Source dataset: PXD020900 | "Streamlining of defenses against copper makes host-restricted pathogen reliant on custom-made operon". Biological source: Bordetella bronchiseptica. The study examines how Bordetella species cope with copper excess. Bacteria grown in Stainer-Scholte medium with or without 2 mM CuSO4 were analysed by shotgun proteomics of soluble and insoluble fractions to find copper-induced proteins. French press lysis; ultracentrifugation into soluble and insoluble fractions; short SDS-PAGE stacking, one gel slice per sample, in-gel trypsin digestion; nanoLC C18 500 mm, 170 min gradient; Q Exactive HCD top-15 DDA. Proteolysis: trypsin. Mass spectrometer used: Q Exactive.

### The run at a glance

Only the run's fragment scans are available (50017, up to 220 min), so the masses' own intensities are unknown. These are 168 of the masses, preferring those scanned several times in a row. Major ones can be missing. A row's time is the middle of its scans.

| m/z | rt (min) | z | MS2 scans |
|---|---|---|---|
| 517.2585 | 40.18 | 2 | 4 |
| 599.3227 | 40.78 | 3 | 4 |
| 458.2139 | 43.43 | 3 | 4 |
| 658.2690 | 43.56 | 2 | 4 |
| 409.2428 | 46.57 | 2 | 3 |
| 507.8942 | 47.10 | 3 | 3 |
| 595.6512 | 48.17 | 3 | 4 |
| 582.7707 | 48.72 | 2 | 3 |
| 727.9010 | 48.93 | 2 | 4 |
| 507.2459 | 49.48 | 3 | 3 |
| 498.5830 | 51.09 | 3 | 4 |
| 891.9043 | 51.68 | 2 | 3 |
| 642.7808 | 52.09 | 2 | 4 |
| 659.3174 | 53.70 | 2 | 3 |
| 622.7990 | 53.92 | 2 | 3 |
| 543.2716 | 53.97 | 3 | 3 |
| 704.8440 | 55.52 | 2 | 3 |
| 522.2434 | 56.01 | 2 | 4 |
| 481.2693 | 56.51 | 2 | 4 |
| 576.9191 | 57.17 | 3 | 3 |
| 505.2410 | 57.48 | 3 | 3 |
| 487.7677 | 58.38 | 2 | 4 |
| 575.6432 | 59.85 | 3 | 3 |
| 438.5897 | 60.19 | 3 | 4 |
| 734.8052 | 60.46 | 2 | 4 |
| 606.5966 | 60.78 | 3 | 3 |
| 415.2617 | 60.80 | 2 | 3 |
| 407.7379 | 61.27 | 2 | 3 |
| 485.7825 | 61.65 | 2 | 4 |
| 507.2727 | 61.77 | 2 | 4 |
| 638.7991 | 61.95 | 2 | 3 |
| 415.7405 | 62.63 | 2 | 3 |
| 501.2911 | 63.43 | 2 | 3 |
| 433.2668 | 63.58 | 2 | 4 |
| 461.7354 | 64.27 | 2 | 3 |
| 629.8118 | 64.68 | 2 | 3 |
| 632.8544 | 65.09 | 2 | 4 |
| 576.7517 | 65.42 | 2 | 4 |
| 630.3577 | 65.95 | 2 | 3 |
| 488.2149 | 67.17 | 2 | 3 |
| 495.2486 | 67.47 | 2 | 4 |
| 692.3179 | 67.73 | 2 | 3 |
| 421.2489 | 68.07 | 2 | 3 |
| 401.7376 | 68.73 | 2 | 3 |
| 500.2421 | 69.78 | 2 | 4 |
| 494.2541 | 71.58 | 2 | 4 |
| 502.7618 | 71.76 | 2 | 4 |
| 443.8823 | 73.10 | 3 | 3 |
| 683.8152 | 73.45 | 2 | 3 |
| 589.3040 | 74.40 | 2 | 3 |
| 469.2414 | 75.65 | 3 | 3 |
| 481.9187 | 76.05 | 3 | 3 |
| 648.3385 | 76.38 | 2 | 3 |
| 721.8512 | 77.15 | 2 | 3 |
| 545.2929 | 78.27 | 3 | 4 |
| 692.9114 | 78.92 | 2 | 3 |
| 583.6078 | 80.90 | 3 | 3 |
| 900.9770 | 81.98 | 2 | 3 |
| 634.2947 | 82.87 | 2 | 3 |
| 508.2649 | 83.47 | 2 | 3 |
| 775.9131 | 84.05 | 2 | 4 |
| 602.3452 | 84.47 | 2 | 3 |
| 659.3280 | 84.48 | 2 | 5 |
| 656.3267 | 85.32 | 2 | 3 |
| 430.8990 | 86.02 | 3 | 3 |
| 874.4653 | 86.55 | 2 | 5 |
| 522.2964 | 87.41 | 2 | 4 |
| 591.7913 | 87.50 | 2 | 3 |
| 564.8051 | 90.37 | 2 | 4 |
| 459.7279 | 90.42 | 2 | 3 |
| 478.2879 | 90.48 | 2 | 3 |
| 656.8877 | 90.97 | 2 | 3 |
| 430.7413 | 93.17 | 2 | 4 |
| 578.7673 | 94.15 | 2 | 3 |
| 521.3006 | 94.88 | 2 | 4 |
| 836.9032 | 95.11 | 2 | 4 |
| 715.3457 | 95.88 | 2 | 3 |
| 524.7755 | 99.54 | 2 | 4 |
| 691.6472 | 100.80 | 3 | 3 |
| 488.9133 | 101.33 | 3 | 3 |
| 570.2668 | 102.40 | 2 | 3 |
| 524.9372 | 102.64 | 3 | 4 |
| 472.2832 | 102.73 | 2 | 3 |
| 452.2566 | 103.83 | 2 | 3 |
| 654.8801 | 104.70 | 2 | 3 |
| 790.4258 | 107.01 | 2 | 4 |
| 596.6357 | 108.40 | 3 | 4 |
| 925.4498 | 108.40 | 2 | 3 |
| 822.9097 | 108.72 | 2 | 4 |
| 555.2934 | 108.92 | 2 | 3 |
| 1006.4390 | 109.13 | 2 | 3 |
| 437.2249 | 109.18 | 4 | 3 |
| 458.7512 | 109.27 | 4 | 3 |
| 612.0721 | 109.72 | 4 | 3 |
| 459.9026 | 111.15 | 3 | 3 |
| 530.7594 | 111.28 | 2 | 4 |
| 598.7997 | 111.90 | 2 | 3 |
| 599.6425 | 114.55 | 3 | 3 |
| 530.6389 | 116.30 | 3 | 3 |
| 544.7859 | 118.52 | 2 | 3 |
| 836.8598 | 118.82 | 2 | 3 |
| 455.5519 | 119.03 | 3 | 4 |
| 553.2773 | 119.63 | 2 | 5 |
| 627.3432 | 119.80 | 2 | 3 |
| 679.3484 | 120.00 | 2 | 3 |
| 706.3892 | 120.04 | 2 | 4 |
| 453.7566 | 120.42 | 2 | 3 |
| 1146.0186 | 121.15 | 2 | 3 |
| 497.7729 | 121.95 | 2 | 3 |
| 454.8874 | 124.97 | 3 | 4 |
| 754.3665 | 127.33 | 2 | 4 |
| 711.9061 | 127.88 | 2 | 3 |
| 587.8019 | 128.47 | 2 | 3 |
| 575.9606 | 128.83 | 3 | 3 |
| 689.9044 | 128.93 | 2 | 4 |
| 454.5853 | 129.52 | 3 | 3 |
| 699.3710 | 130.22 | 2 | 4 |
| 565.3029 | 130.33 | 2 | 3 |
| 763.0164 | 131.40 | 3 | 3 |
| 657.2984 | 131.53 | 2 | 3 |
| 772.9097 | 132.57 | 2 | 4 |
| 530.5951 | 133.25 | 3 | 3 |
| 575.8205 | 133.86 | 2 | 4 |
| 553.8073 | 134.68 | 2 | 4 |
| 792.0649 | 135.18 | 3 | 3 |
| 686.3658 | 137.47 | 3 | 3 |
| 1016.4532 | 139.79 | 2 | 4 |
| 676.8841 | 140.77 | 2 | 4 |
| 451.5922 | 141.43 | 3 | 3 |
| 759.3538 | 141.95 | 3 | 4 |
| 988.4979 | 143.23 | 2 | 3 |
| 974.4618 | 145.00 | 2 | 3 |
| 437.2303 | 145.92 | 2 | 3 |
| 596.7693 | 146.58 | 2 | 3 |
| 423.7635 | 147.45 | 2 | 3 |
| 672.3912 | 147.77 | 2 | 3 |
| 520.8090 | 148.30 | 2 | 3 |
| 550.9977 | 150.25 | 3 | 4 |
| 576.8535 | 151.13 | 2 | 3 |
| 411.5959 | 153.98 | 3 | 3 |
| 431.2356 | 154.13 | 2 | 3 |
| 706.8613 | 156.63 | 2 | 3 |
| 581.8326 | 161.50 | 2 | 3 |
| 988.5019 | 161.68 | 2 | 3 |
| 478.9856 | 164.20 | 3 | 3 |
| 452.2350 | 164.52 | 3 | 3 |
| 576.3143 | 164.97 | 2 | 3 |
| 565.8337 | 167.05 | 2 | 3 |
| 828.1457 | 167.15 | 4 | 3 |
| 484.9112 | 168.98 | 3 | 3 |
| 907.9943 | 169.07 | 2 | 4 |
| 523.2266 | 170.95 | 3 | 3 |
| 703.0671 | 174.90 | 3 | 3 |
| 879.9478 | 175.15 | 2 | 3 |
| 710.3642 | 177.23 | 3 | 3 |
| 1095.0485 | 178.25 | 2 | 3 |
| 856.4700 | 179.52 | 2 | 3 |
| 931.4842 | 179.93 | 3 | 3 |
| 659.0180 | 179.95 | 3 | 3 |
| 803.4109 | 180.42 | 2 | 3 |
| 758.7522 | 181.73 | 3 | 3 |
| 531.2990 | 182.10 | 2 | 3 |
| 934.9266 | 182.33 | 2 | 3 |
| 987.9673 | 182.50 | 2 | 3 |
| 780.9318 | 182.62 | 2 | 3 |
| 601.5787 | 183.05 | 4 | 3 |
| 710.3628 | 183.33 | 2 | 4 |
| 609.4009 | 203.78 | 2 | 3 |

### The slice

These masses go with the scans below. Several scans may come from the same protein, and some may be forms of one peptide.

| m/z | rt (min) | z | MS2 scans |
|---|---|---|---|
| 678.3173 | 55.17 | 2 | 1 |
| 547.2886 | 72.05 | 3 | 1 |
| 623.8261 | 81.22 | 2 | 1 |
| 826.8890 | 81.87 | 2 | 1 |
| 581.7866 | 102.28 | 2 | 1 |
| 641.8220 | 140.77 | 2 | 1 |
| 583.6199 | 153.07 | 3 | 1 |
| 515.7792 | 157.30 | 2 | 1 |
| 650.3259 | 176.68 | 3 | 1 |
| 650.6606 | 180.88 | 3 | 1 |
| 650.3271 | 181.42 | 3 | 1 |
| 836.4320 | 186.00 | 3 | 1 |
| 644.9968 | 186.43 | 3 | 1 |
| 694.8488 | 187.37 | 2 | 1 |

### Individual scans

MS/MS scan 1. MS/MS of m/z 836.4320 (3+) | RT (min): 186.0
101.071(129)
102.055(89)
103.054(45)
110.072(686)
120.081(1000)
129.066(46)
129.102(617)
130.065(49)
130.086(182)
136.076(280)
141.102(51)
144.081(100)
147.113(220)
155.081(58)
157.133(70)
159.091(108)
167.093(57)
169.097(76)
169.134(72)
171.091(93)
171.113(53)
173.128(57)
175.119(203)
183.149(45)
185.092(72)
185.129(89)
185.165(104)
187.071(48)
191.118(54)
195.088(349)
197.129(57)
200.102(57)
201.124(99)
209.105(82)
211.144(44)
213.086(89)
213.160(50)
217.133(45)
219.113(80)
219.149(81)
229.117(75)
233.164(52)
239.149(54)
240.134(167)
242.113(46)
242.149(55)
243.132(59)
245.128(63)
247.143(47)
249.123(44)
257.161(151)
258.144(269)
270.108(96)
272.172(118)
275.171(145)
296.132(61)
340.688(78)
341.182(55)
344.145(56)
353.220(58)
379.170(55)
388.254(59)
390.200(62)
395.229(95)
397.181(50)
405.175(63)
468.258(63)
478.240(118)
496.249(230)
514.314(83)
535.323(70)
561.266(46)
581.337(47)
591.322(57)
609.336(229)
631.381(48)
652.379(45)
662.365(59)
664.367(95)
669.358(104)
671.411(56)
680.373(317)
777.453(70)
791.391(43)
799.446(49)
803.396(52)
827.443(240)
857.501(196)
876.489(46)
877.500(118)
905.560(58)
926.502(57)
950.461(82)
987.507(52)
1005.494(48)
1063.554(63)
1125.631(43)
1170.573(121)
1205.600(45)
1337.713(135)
Marked peaks: y1 +K (147.11); y2 +Q (275.17); y3 +I (388.25); y4 +F (535.32); y5 +E (664.37); y6 +I (777.45); y7 +K (905.56); y9 +GY (1125.63); y11 +PD (1337.71); y11²⁺ (669.36); y13²⁺ +ED (791.39); b2 +HG (195.09); b3 +T (296.13); b4 +T (397.18); b5 +V (496.25); b6 +I (609.34); b7 +A (680.37); b7²⁺ (340.69); b8 +F (827.44); b9 +V (926.50); b11 +ED (1170.57); y1-H2O (129.10); y1-NH3 (130.09); y2-H2O (257.16); y2-NH3 (258.14); b4-H2O (379.17); b5-H2O (478.24); b6-H2O (591.32); b7-H2O (662.37); a2 (167.09); a5 (468.26); a6 (581.34); a7 (652.38); a8 (799.45); internal-IA-CO (157.13); internal-TV-CO (173.13); internal-DP-CO (185.09); internal-IA (185.13); internal-VI-CO (185.17); internal-AF-CO (191.12); internal-TV (201.12); internal-DP (213.09); internal-VI (213.16); internal-AF (219.11); internal-FV-CO (219.15); internal-VE (229.12); internal-IQ (242.15); internal-IE (243.13); internal-FV (247.14); internal-PDG (270.11); internal-VED (344.15); internal-IEF (390.20); internal-PDGYK (561.27); imm(Q) (101.07); imm(E) (102.06); imm(H) (110.07); imm(F) (120.08); imm(Y) (136.08)
Proposed sequence: HGTTVIAFVEDPDGYKIEFIQK
Match probability: 0.99
Protein: Lactoylglutathione lyase (gloA, A0ABR4RBZ3)

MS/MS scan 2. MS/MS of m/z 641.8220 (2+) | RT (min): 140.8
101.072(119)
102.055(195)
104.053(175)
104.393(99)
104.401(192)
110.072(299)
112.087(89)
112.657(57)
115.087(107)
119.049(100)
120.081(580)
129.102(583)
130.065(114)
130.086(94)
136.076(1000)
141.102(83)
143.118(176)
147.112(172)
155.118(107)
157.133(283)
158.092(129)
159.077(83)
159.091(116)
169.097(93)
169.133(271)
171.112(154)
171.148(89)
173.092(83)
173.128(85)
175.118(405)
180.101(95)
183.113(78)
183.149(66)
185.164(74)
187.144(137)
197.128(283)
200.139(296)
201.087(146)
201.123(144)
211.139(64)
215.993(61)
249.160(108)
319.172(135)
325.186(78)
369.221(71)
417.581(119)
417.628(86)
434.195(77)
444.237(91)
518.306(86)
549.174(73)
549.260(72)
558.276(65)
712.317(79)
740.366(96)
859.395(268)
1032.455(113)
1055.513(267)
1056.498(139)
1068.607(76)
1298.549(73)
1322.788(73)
Marked peaks: y1 +R (175.12); y3 +SG (319.17); y5 +TE (549.26); y6 +Y (712.32); y7 +F (859.40); y9 +PV (1055.51); b3 +NLP (325.19); y1-NH3 (158.09); a2 (200.14); imm(E) (102.06); imm(R-NH3) (112.09); imm(F) (120.08); imm(Y) (136.08)
Proposed sequence: NLPVFYTESGR
Match probability: 0.99
Protein: N-carbamoylsarcosine amidase (L490_1110, A0ABR4RAJ9)

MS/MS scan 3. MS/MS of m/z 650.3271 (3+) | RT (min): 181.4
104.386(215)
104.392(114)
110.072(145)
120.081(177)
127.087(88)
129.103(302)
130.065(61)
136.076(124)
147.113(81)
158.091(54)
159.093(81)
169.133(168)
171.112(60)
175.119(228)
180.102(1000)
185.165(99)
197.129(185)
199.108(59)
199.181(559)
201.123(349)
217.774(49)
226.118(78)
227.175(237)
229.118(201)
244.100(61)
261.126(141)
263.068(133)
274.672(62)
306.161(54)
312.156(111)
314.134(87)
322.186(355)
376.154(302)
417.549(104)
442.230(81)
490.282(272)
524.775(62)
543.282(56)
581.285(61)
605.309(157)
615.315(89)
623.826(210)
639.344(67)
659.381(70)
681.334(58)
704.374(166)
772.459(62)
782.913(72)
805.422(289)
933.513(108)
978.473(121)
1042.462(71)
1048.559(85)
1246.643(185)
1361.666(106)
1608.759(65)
Marked peaks: y1 +R (175.12); y2 +M (306.16); y4 +AL (490.28); y5 +D (605.31); y6 +V (704.37); y7 +T (805.42); y8 +K (933.51); y9 +D (1048.56); y9²⁺ (524.78); y11 +PT (1246.64); y11²⁺ (623.83); y12 +D (1361.67); y12²⁺ (681.33); b2 +LM[Oxidation] (261.13); b3 +D (376.15); y1-NH3 (158.09); y11-NH3²⁺ (615.32); b2-CH4SO (197.13); b3-CH4SO (312.16); internal-DPT (314.13); internal-PTDK (442.23)
Proposed sequence: LM[Oxidation]DIVDPTDKTVDALMR
Match probability: 0.99
Protein: Small ribosomal subunit protein uS10 (rpsJ, Q7WRC6)

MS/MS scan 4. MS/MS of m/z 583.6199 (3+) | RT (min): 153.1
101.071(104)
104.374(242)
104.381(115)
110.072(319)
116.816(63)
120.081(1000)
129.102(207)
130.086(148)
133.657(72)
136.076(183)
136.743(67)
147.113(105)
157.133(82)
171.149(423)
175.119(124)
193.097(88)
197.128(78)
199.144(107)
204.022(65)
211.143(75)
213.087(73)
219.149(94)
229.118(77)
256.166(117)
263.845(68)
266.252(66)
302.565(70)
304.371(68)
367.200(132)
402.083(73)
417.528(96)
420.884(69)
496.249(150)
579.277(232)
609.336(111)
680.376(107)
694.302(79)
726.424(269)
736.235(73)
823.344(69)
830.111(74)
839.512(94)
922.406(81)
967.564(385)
Compared with scan 1, this peptide measures about 758.44 Da lighter. Recurring here: scan 1's b5, b6, b7 and y1. Moved by the same mass: that scan's y9 to 367.20 (y3 here), y11 to 579.28 (y5 here).
Marked peaks: y1 +K (147.11); y3 +GY (367.20); y5 +PD (579.28); y6 +D (694.30); y7 +E (823.34); y8 +V (922.41); b5 (496.25); b6 +I (609.34); b7 +A (680.38); y1-H2O (129.10); y1-NH3 (130.09); internal-DP (213.09); internal-VE (229.12); imm(H) (110.07); imm(F) (120.08); imm(Y) (136.08)
Proposed sequence: HGTTVIAFVEDPDGYK
Match probability: 0.99
Protein: Lactoylglutathione lyase (gloA, A0ABR4RBZ3)
Probably co-isolated: VVGALGQVLGPR (2+, m/z 583.35): y1 (175.12); b2 (199.14); b3 (256.17); y7 (726.42); y8 (839.51); y10 (967.56)

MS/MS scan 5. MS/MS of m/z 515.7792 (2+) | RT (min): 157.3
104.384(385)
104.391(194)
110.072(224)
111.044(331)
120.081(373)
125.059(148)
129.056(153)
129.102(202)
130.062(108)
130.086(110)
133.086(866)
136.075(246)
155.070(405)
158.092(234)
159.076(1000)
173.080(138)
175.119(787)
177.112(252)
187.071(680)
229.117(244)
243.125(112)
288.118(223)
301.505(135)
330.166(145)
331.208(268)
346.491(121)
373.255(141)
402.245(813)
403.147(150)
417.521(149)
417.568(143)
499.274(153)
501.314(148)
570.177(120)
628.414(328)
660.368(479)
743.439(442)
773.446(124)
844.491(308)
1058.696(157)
Marked peaks: y1 +R (175.12); y3 +GV (331.21); y4 +A (402.25); y6 +LL (628.41); y7 +D (743.44); y8 +T (844.49); b2 +DA (187.07); b3 +T (288.12); b4 +D (403.15); y1-NH3 (158.09); a2 (159.08); internal-DL (229.12); internal-TDL (330.17)
Proposed sequence: DATDLLAGVR
Match probability: 0.99
Protein: Methyl-accepting chemotaxis protein signaling domain protein (L490_2375, A0ABR4R8L1)

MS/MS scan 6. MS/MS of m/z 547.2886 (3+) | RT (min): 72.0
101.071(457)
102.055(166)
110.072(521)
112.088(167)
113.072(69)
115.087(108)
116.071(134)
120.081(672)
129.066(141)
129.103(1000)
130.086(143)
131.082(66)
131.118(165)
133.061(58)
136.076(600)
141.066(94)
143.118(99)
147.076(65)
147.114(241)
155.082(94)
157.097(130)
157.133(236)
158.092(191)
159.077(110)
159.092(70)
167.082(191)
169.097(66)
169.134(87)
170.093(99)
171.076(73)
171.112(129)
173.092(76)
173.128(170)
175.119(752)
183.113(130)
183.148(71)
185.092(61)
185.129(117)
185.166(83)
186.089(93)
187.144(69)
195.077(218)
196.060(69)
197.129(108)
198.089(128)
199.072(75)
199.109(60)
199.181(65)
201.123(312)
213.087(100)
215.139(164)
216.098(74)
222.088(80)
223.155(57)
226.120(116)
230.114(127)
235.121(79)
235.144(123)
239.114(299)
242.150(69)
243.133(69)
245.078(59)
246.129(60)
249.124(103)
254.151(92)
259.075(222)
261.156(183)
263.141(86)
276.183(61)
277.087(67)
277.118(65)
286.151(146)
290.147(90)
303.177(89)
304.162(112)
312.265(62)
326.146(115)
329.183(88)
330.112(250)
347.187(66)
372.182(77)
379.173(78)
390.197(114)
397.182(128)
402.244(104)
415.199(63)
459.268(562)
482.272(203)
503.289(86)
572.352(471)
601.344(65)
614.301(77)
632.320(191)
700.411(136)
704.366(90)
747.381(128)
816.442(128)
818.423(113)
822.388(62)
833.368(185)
Marked peaks: y1 +R (175.12); y2 +Q (303.18); y3 +V (402.24); y4 +G (459.27); y5 +L (572.35); y6 +Q (700.41); b2 +TH (239.11); b3 +S (326.15); b4 +A (397.18); y1-NH3 (158.09); y2-NH3 (286.15); b4-H2O (379.17); internal-GSA-H2O (198.09); internal-GSA (216.10); internal-ALG (242.15); internal-SALG (329.18); imm(Q) (101.07); imm(H) (110.07); imm(R-NH3) (112.09)
Proposed sequence: THSALGSANTQLGVQR
Match probability: 0.99
Protein: Alpha/beta hydrolase family protein (L490_0823, A0ABR4RG17)

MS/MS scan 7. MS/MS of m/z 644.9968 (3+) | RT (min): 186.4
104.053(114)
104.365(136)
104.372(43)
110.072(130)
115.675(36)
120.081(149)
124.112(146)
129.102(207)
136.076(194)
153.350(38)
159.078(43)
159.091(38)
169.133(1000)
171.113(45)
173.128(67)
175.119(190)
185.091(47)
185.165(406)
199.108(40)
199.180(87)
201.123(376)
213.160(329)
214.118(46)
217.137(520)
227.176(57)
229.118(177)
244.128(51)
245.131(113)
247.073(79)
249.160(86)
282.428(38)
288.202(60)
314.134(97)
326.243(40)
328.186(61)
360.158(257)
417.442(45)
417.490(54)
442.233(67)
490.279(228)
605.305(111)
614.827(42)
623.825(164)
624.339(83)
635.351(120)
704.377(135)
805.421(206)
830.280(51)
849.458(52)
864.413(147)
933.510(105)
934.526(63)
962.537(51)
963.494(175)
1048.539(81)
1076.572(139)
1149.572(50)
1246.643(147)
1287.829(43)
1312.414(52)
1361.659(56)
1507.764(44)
Relative to scan 3, the neutral mass is about 15.99 Da lighter. Shared peaks include scan 3's y5, y6, y7, y8, y9, y11, y11²⁺ and y12. Moved by the same mass: that scan's b2 to 245.13, b3 to 360.16.
Marked peaks: y1 +R (175.12); y4 +ALM (490.28); y5 +D (605.31); y6 +V (704.38); y7 +T (805.42); y8 +K (933.51); y9 +D (1048.54); y11 +PT (1246.64); y11²⁺ (623.83); y12 +D (1361.66); b2 +LM (245.13); b3 +D (360.16); y11-H2O²⁺ (614.83); a2 (217.14); internal-DPT (314.13); internal-DIV (328.19); imm(M) (104.05)
Proposed sequence: LMDIVDPTDKTVDALMR
Match probability: 0.99
Protein: Small ribosomal subunit protein uS10 (rpsJ, Q7WRC6)
Probably co-isolated: VLIVNDAFELR (2+, m/z 644.87): b2 (213.16); y2 (288.20); b3 (326.24); y5 (635.35); y7 (864.41); y9 (1076.57)

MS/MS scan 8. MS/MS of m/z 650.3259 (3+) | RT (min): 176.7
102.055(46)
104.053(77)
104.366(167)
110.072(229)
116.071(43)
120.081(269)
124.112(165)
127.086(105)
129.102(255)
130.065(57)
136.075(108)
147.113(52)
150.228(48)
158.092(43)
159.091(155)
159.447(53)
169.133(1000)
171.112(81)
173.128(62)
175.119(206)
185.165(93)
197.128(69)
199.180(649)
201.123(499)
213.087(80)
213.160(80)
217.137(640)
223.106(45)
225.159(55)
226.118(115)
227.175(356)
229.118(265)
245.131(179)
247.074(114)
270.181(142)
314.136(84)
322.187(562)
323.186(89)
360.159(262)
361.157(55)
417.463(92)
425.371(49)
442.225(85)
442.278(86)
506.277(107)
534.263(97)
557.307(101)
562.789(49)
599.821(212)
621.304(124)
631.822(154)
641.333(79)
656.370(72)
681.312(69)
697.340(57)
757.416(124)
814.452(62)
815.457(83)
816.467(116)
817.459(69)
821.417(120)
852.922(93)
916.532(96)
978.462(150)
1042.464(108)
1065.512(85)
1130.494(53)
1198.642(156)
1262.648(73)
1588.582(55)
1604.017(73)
Against scan 7, this peptide measures about 15.99 Da heavier. The peaks in common include that scan's b2, b3 and y1. Shifted by that mass, divided by the ion's charge: that scan's y4 to 506.28, y5 to 621.30, y7 to 821.42, y11 to 1262.65, y11²⁺ to 631.82.
Marked peaks: y1 +R (175.12); y4 +ALM[Oxidation] (506.28); y5 +D (621.30); y7 +TV (821.42); y11 (1262.65); y11²⁺ (631.82); y15²⁺ (852.92); b2 +LM (245.13); b3 +D (360.16); y1-NH3 (158.09); y4-CH4SO (442.28); y5-CH4SO (557.31); y6-CH4SO (656.37); y7-CH4SO (757.42); y11-CH4SO (1198.64); y11-CH4SO²⁺ (599.82); a2 (217.14); imm(M) (104.05)
Proposed sequence: LMDIVDPTDKTVDALM[Oxidation]R
Match probability: 0.90
Protein: Small ribosomal subunit protein uS10 (rpsJ, Q7WRC6)

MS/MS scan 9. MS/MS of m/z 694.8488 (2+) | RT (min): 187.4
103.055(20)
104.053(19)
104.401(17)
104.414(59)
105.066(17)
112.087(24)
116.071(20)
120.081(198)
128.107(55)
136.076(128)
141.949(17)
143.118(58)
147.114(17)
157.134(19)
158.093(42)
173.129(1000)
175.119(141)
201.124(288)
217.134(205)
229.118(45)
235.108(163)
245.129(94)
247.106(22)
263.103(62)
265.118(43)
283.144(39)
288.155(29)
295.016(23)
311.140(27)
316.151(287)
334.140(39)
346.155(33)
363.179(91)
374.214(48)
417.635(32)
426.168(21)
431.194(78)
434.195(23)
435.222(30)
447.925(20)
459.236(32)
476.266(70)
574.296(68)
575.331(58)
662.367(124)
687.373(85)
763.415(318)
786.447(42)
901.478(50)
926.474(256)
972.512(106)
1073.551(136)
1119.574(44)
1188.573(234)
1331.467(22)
Marked peaks: y1 +R (175.12); y3 +GM (363.18); y4 +L (476.27); y5 +V (575.33); y6 +S (662.37); y7 +T (763.42); y8 +Y (926.47); y9 +F (1073.55); y10 +D (1188.57); b2 +SI (201.12); b3 +D (316.15); y1-NH3 (158.09); y3-NH3 (346.16); y4-NH3 (459.24); a2 (173.13); a3 (288.16); internal-ID (229.12); internal-DF-CO (235.11); internal-YT-H2O (247.11); internal-DF (263.10); internal-YT (265.12); internal-FY-CO (283.14); internal-FY (311.14); internal-DFY (426.17); imm(M) (104.05); imm(R-NH3) (112.09); imm(F) (120.08); imm(Y) (136.08)
Proposed sequence: SIDFYTSVLGMR
Match probability: 0.99
Protein: Lactoylglutathione lyase (gloA, A0ABR4RBZ3)
Probably co-isolated: GLPFADVLAEAQR (2+, m/z 693.87): y3 (374.21); y5 (574.30); y7 (786.45); y8 (901.48); y9 (972.51); y10 (1119.57)

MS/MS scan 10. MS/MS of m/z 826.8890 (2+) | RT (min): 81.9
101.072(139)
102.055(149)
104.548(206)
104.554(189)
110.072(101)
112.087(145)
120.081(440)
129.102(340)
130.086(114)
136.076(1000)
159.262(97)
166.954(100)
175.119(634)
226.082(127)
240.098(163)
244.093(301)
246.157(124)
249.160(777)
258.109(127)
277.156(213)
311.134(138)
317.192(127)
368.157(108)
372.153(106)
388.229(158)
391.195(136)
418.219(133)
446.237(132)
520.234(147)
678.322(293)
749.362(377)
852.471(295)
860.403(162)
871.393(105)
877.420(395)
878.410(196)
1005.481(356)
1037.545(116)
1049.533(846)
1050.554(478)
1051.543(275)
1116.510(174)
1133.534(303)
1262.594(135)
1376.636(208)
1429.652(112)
Marked peaks: y1 +R (175.12); y2 +A (246.16); y3 +A (317.19); y4 +E (446.24); y6 +TM (678.32); y7 +A (749.36); y8 +Q (877.42); y9 +Q (1005.48); y10 +Q (1133.53); y11 +E (1262.59); y12 +N (1376.64); b2 +YI (277.16); b3 +N (391.20); b4 +E (520.23); y8-NH3 (860.40); y10-NH3 (1116.51); a2 (249.16); internal-NE-H2O (226.08); internal-EQ-H2O (240.10); internal-NE (244.09); internal-EQ (258.11); internal-NEQ (372.15); imm(Q) (101.07); imm(E) (102.06); imm(R-NH3) (112.09); imm(Y) (136.08)
Proposed sequence: YINEQQQATMEAAR
Match probability: 0.99
Protein: Methyl-accepting chemotaxis protein signaling domain protein (L490_2375, A0ABR4R8L1)

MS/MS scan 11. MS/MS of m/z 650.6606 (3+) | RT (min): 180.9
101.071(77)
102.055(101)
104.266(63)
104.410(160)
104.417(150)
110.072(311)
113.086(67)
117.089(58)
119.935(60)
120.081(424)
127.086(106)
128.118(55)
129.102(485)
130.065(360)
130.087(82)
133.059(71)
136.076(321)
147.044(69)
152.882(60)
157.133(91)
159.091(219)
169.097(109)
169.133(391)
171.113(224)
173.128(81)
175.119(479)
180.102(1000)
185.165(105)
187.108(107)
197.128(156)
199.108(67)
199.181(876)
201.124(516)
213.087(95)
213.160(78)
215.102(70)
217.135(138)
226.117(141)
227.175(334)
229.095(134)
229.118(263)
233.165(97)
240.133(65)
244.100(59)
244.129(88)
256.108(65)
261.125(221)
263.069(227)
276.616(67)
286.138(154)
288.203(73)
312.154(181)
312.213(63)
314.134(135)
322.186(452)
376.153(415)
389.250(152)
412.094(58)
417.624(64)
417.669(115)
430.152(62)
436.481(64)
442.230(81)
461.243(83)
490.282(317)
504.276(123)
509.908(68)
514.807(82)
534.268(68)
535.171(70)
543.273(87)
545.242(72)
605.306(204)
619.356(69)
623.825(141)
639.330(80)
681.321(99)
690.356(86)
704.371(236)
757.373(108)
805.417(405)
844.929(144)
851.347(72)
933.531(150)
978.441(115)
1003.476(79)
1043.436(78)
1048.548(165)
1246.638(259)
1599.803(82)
Marked peaks: y1 +R (175.12); y4 +ALM (490.28); y5 +D (605.31); y6 +V (704.37); y7 +T (805.42); y8 +K (933.53); y9 +D (1048.55); y11 +PT (1246.64); y11²⁺ (623.83); y15²⁺ (844.93); b2 +LM[Oxidation] (261.13); b3 +D (376.15); b2-CH4SO (197.13); b3-CH4SO (312.15); b6-CH4SO (639.33); b14-NH3²⁺ (757.37); internal-VDA (286.14); internal-DPT (314.13); internal-PTDK (442.23); internal-PTDKT (543.27)
Proposed sequence: LM[Oxidation]DIVDPTDKTVDALMR at M+1
Match probability: 0.99
Protein: Small ribosomal subunit protein uS10 (rpsJ, Q7WRC6)

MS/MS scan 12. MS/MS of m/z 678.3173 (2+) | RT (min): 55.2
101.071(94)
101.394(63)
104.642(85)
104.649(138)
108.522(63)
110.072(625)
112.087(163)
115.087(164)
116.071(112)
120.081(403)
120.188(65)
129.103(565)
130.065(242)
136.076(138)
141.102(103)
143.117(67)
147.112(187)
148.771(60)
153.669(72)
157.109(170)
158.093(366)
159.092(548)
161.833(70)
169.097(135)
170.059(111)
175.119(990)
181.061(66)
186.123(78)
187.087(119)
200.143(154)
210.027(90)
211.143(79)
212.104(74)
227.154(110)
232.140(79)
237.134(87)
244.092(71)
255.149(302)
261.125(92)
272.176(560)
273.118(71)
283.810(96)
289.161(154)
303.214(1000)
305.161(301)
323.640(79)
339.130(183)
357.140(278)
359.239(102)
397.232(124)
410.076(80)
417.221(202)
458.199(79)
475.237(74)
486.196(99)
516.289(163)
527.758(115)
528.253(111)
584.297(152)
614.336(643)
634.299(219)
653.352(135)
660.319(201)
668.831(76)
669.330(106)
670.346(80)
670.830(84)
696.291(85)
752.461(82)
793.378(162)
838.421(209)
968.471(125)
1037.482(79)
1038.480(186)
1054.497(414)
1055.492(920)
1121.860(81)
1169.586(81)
Marked peaks: nothing assigned
Proposed sequence: none found
Several fragments fit a peptide of similar m/z: WLSEGQHVQGGR (2+, m/z 677.34): y1 (175.12); y2 (232.14); y3 (289.16); y4 (417.22); y5 (516.29); y6 (653.35); y10 (1054.50)

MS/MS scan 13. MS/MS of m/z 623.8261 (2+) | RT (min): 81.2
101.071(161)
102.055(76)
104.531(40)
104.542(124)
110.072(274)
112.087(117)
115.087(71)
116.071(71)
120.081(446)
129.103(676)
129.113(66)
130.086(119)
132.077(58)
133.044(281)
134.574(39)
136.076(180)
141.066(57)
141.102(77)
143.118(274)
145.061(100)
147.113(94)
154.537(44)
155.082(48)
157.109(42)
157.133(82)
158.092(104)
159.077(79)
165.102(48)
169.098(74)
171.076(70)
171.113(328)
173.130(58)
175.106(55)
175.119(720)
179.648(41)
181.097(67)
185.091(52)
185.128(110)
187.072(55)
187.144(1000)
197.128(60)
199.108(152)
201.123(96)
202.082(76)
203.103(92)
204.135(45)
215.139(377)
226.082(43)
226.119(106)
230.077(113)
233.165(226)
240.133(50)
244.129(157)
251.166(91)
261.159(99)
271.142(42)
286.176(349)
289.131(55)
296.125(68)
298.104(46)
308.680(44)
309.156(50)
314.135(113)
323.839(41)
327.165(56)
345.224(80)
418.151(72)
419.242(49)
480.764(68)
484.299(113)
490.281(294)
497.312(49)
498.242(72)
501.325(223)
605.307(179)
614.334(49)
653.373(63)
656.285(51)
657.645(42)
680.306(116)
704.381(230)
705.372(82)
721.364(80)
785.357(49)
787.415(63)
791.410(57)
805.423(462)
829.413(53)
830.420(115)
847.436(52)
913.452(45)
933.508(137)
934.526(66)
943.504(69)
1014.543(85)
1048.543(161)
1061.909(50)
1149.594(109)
Against scan 7, this peptide measures about 686.33 Da lighter. Shared peaks include that scan's y1, y4, y5, y6, y7 and y9.
Marked peaks: y1 +R (175.12); y3 +LM (419.24); y4 +A (490.28); y5 +D (605.31); y6 +V (704.38); y7 +T (805.42); y9 +DK (1048.54); y10 +T (1149.59); b2 +PT (199.11); b3 +D (314.14); y1-H2O (157.11); y1-NH3 (158.09); y2-NH3 (289.13); y7-H2O (787.42); b2-H2O (181.10); b3-H2O (296.13); a2 (171.11); imm(R-NH3) (112.09); imm(R) (129.11)
Proposed sequence: PTDKTVDALMR
Match probability: 0.99
Protein: Small ribosomal subunit protein uS10 (rpsJ, Q7WRC6)

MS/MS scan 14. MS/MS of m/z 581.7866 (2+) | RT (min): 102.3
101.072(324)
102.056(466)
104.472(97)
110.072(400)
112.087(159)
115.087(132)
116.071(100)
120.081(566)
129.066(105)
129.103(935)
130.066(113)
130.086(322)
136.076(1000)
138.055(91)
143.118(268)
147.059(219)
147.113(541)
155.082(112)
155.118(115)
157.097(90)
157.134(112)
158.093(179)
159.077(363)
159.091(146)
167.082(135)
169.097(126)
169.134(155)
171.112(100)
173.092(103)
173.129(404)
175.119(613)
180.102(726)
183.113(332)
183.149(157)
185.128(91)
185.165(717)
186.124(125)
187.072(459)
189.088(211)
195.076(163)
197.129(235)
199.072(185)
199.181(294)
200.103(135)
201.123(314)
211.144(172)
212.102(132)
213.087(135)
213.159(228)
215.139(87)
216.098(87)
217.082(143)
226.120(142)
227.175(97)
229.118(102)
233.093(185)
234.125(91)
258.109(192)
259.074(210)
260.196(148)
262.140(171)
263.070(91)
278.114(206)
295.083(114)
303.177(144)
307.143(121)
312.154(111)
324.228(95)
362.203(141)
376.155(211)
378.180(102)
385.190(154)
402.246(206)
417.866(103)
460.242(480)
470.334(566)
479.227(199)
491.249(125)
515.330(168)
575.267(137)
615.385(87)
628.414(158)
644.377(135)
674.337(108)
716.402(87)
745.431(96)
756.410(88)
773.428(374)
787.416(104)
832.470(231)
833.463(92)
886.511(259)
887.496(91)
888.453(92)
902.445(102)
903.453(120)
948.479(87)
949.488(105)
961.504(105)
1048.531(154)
Against scan 3, this peptide measures about 786.40 Da lighter. Recurring here: that scan's b3. Moved by the same mass: that scan's y8 to 147.11 (y1 here), y11 to 460.24 (y4 here), y12 to 575.27 (y5 here).
Marked peaks: y1 +K (147.11); y2 +D (262.14); y4 +PT (460.24); y5 +D (575.27); y6 +V (674.34); y7 +I (787.42); y8 +D (902.45); b3 +LM[Oxidation]D (376.16); y1-H2O (129.10); y1-NH3 (130.09); b2-CH4SO (197.13); b3-CH4SO (312.15)
Proposed sequence: LM[Oxidation]DIVDPTDK
Match probability: 0.90
Protein: Small ribosomal subunit protein uS10 (rpsJ, Q7WRC6)

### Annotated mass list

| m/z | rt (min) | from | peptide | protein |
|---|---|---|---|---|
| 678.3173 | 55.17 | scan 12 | unknown | - |
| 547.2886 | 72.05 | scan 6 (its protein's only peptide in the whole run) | THSALGSANTQLGVQR | Alpha/beta hydrolase family protein (A0ABR4RG17) (rests on one peptide) |
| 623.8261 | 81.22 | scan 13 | PTDKTVDALMR | rpsJ |
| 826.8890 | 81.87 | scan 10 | YINEQQQATMEAAR | Methyl-accepting chemotaxis protein signaling domain protein (A0ABR4R8L1) |
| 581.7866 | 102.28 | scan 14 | LM[Oxidation]DIVDPTDK | rpsJ |
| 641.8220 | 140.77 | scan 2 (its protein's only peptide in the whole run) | NLPVFYTESGR | N-carbamoylsarcosine amidase (A0ABR4RAJ9) (rests on one peptide) |
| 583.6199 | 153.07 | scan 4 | HGTTVIAFVEDPDGYK | gloA |
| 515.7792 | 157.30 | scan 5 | DATDLLAGVR | Methyl-accepting chemotaxis protein signaling domain protein (A0ABR4R8L1) |
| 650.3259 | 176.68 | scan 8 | LMDIVDPTDKTVDALM[Oxidation]R | rpsJ |
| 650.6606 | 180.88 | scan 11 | LM[Oxidation]DIVDPTDKTVDALMR at M+1 | rpsJ |
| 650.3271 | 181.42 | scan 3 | LM[Oxidation]DIVDPTDKTVDALMR | rpsJ |
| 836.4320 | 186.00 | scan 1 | HGTTVIAFVEDPDGYKIEFIQK | gloA |
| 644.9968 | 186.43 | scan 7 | LMDIVDPTDKTVDALMR | rpsJ |
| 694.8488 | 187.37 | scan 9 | SIDFYTSVLGMR | gloA |

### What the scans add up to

- Scans 1, 4 and 9: 3 peptides of Lactoylglutathione lyase (gloA, A0ABR4RBZ3). These scans cover residues 16-27 and 105-126 of its 131 residues.
- Scans 3, 7, 8, 11, 13 and 14: 3 peptides of Small ribosomal subunit protein uS10 (rpsJ, Q7WRC6). These scans cover residues 73-89 of its 103 residues.
- Scans 5 and 10: 2 peptides of Methyl-accepting chemotaxis protein signaling domain protein (L490_2375, A0ABR4R8L1). These scans cover residues 122-131 and 206-219 of its 574 residues.